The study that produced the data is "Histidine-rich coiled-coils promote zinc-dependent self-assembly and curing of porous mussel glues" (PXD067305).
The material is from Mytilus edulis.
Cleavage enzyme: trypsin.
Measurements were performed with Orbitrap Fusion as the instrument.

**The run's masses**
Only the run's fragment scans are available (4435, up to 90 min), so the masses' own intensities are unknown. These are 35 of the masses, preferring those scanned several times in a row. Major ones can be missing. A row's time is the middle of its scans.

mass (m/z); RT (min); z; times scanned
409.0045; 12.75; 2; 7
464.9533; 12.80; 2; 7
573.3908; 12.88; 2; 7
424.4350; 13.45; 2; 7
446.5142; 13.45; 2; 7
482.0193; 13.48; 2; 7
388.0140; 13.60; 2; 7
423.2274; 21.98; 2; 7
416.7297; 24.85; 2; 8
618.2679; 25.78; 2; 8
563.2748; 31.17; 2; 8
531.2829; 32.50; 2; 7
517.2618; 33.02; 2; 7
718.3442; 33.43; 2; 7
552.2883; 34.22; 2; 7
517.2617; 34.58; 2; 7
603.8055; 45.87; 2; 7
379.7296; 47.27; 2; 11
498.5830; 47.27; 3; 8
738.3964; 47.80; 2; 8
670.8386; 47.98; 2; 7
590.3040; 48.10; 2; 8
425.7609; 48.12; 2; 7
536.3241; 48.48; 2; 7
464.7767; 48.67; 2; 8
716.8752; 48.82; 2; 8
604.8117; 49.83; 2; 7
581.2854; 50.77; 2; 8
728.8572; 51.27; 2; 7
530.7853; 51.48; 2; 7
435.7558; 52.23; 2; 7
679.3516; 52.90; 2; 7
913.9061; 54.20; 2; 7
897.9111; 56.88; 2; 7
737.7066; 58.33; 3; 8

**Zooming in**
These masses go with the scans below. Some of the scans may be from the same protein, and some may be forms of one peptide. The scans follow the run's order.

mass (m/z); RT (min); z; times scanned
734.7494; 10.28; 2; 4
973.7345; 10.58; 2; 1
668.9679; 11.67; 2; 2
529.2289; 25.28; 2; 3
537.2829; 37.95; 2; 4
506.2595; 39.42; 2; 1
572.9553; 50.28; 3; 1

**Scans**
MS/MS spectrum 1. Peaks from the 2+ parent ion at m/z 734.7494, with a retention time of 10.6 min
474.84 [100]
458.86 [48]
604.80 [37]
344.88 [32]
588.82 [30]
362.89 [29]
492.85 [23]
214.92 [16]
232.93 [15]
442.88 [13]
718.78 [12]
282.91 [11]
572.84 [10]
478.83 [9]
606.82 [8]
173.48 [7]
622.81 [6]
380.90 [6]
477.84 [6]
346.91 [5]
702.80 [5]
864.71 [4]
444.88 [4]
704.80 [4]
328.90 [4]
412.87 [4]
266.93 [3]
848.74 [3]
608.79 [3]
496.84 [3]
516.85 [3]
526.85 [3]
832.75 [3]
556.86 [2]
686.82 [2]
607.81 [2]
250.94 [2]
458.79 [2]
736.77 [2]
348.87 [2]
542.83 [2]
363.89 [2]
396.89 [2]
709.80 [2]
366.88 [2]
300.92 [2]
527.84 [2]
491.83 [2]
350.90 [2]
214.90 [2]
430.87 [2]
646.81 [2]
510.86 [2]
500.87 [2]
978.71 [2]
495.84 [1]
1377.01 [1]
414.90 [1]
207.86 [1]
Proposed peptides: unidentified

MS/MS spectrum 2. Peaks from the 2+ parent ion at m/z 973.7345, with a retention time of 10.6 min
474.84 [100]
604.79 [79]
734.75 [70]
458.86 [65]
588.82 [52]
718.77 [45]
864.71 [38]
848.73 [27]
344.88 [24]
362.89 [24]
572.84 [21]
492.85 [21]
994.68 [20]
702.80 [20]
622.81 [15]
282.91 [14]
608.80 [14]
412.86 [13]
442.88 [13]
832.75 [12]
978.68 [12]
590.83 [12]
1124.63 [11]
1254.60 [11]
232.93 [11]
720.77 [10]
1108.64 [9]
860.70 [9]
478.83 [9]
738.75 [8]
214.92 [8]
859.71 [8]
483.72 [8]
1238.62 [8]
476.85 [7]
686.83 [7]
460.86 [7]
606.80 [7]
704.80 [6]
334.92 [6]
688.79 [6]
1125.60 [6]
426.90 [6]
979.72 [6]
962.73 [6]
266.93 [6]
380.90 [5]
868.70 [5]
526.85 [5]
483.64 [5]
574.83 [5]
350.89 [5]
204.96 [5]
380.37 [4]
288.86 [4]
Proposed peptides: no peptide assigned

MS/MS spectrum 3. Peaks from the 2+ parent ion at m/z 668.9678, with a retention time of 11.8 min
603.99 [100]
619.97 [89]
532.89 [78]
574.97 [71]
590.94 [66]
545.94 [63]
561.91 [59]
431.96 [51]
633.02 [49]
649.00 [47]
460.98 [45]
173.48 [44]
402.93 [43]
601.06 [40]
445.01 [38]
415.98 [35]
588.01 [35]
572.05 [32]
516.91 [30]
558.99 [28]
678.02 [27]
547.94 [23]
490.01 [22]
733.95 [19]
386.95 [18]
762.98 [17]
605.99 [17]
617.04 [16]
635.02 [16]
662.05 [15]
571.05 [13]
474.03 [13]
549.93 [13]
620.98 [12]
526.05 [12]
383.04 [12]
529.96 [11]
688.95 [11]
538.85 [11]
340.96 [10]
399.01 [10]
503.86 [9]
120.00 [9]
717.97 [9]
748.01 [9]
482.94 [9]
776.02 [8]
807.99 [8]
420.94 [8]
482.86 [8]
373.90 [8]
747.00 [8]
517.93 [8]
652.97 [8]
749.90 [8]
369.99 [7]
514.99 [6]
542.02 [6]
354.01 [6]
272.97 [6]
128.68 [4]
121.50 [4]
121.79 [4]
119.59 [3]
Proposed peptides: no reliable match

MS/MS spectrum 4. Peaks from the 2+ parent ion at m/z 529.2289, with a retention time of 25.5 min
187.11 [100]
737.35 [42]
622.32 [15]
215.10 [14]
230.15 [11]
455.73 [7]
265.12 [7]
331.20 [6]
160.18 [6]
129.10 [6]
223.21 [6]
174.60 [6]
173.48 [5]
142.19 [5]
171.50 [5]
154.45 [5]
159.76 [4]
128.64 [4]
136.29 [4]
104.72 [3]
Proposed peptides: unassigned

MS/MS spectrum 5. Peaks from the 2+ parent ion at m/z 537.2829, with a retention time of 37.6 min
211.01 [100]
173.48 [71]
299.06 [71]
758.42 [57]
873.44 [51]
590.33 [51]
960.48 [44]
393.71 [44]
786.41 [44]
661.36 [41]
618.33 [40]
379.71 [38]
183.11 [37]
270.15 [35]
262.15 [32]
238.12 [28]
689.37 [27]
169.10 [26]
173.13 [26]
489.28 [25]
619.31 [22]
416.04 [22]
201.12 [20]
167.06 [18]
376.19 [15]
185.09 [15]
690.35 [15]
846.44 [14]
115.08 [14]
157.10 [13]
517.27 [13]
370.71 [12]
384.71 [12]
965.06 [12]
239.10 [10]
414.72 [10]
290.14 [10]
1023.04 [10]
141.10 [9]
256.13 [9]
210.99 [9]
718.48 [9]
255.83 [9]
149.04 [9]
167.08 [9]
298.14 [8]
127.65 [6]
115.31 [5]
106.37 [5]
Proposed peptides: none found

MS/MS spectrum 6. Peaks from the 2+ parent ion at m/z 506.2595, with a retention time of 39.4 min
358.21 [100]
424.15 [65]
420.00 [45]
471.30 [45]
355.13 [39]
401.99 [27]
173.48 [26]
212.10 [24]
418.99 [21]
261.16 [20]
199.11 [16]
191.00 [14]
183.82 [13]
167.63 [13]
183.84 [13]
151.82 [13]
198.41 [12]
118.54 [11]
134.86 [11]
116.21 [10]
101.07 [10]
Proposed peptides:
1. [Gln->pyro-Glu]-QDQSVLPNK [toss-up]
Peak labels: 101.07 -> immonium Q, 212.10 -> int PN, 261.16 -> y2, 355.13 -> b3, 358.21 -> y3, 424.15 -> b4-H2O, 471.30 -> y4

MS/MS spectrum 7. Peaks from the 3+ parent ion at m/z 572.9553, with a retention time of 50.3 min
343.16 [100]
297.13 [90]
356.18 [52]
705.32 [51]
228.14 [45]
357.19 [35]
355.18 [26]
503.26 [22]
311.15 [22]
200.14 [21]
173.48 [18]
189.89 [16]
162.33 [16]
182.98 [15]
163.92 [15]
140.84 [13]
Proposed peptides:
1. GGDWVPVNNFPVADTK picked at isotope +1 [toss-up]
Peak labels: 503.26 -> y9²⁺

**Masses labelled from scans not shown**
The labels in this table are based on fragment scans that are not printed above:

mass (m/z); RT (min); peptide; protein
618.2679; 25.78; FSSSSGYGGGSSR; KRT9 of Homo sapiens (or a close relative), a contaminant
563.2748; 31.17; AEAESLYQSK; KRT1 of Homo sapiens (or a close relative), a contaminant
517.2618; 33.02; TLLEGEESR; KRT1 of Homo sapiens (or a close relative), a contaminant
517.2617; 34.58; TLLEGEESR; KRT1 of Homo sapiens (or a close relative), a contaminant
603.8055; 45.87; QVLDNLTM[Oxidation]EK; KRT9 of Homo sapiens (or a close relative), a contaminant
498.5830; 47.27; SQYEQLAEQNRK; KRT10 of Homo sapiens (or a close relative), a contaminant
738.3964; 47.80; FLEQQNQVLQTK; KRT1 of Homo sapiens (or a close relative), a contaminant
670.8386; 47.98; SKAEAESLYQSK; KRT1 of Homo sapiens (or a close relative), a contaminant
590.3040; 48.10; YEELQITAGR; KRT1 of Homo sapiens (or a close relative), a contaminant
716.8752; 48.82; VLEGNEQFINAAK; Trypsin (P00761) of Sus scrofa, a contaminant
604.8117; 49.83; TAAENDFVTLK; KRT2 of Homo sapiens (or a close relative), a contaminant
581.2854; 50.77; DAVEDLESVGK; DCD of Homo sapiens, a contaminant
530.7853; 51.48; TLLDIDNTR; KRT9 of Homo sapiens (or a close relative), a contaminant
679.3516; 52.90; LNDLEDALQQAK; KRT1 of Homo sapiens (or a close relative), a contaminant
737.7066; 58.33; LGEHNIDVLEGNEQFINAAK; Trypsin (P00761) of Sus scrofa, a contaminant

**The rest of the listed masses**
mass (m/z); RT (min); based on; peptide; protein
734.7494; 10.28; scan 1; unassigned; -
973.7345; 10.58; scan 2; unassigned; -
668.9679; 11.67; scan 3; unassigned; -
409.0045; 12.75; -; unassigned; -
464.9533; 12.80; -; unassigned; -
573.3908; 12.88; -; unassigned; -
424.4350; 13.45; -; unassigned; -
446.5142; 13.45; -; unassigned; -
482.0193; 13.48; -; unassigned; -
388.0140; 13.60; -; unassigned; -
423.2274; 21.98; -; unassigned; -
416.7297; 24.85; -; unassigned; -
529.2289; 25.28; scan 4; unassigned; -
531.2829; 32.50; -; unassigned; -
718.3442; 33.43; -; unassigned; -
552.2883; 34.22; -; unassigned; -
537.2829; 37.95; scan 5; unassigned; -
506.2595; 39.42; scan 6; [Gln->pyro-Glu]-QDQSVLPNK (uncertain); Tyrosinase copper-binding domain-containing protein (A0A8S3S002), if the peptide is right
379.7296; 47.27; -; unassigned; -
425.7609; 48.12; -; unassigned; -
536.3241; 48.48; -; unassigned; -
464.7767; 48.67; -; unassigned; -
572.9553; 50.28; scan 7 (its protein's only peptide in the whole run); GGDWVPVNNFPVADTK picked at isotope +1 (only a guess); non-specific serine/threonine protein kinase (A0A8S3Q337), if the peptide is right (rests on one peptide)
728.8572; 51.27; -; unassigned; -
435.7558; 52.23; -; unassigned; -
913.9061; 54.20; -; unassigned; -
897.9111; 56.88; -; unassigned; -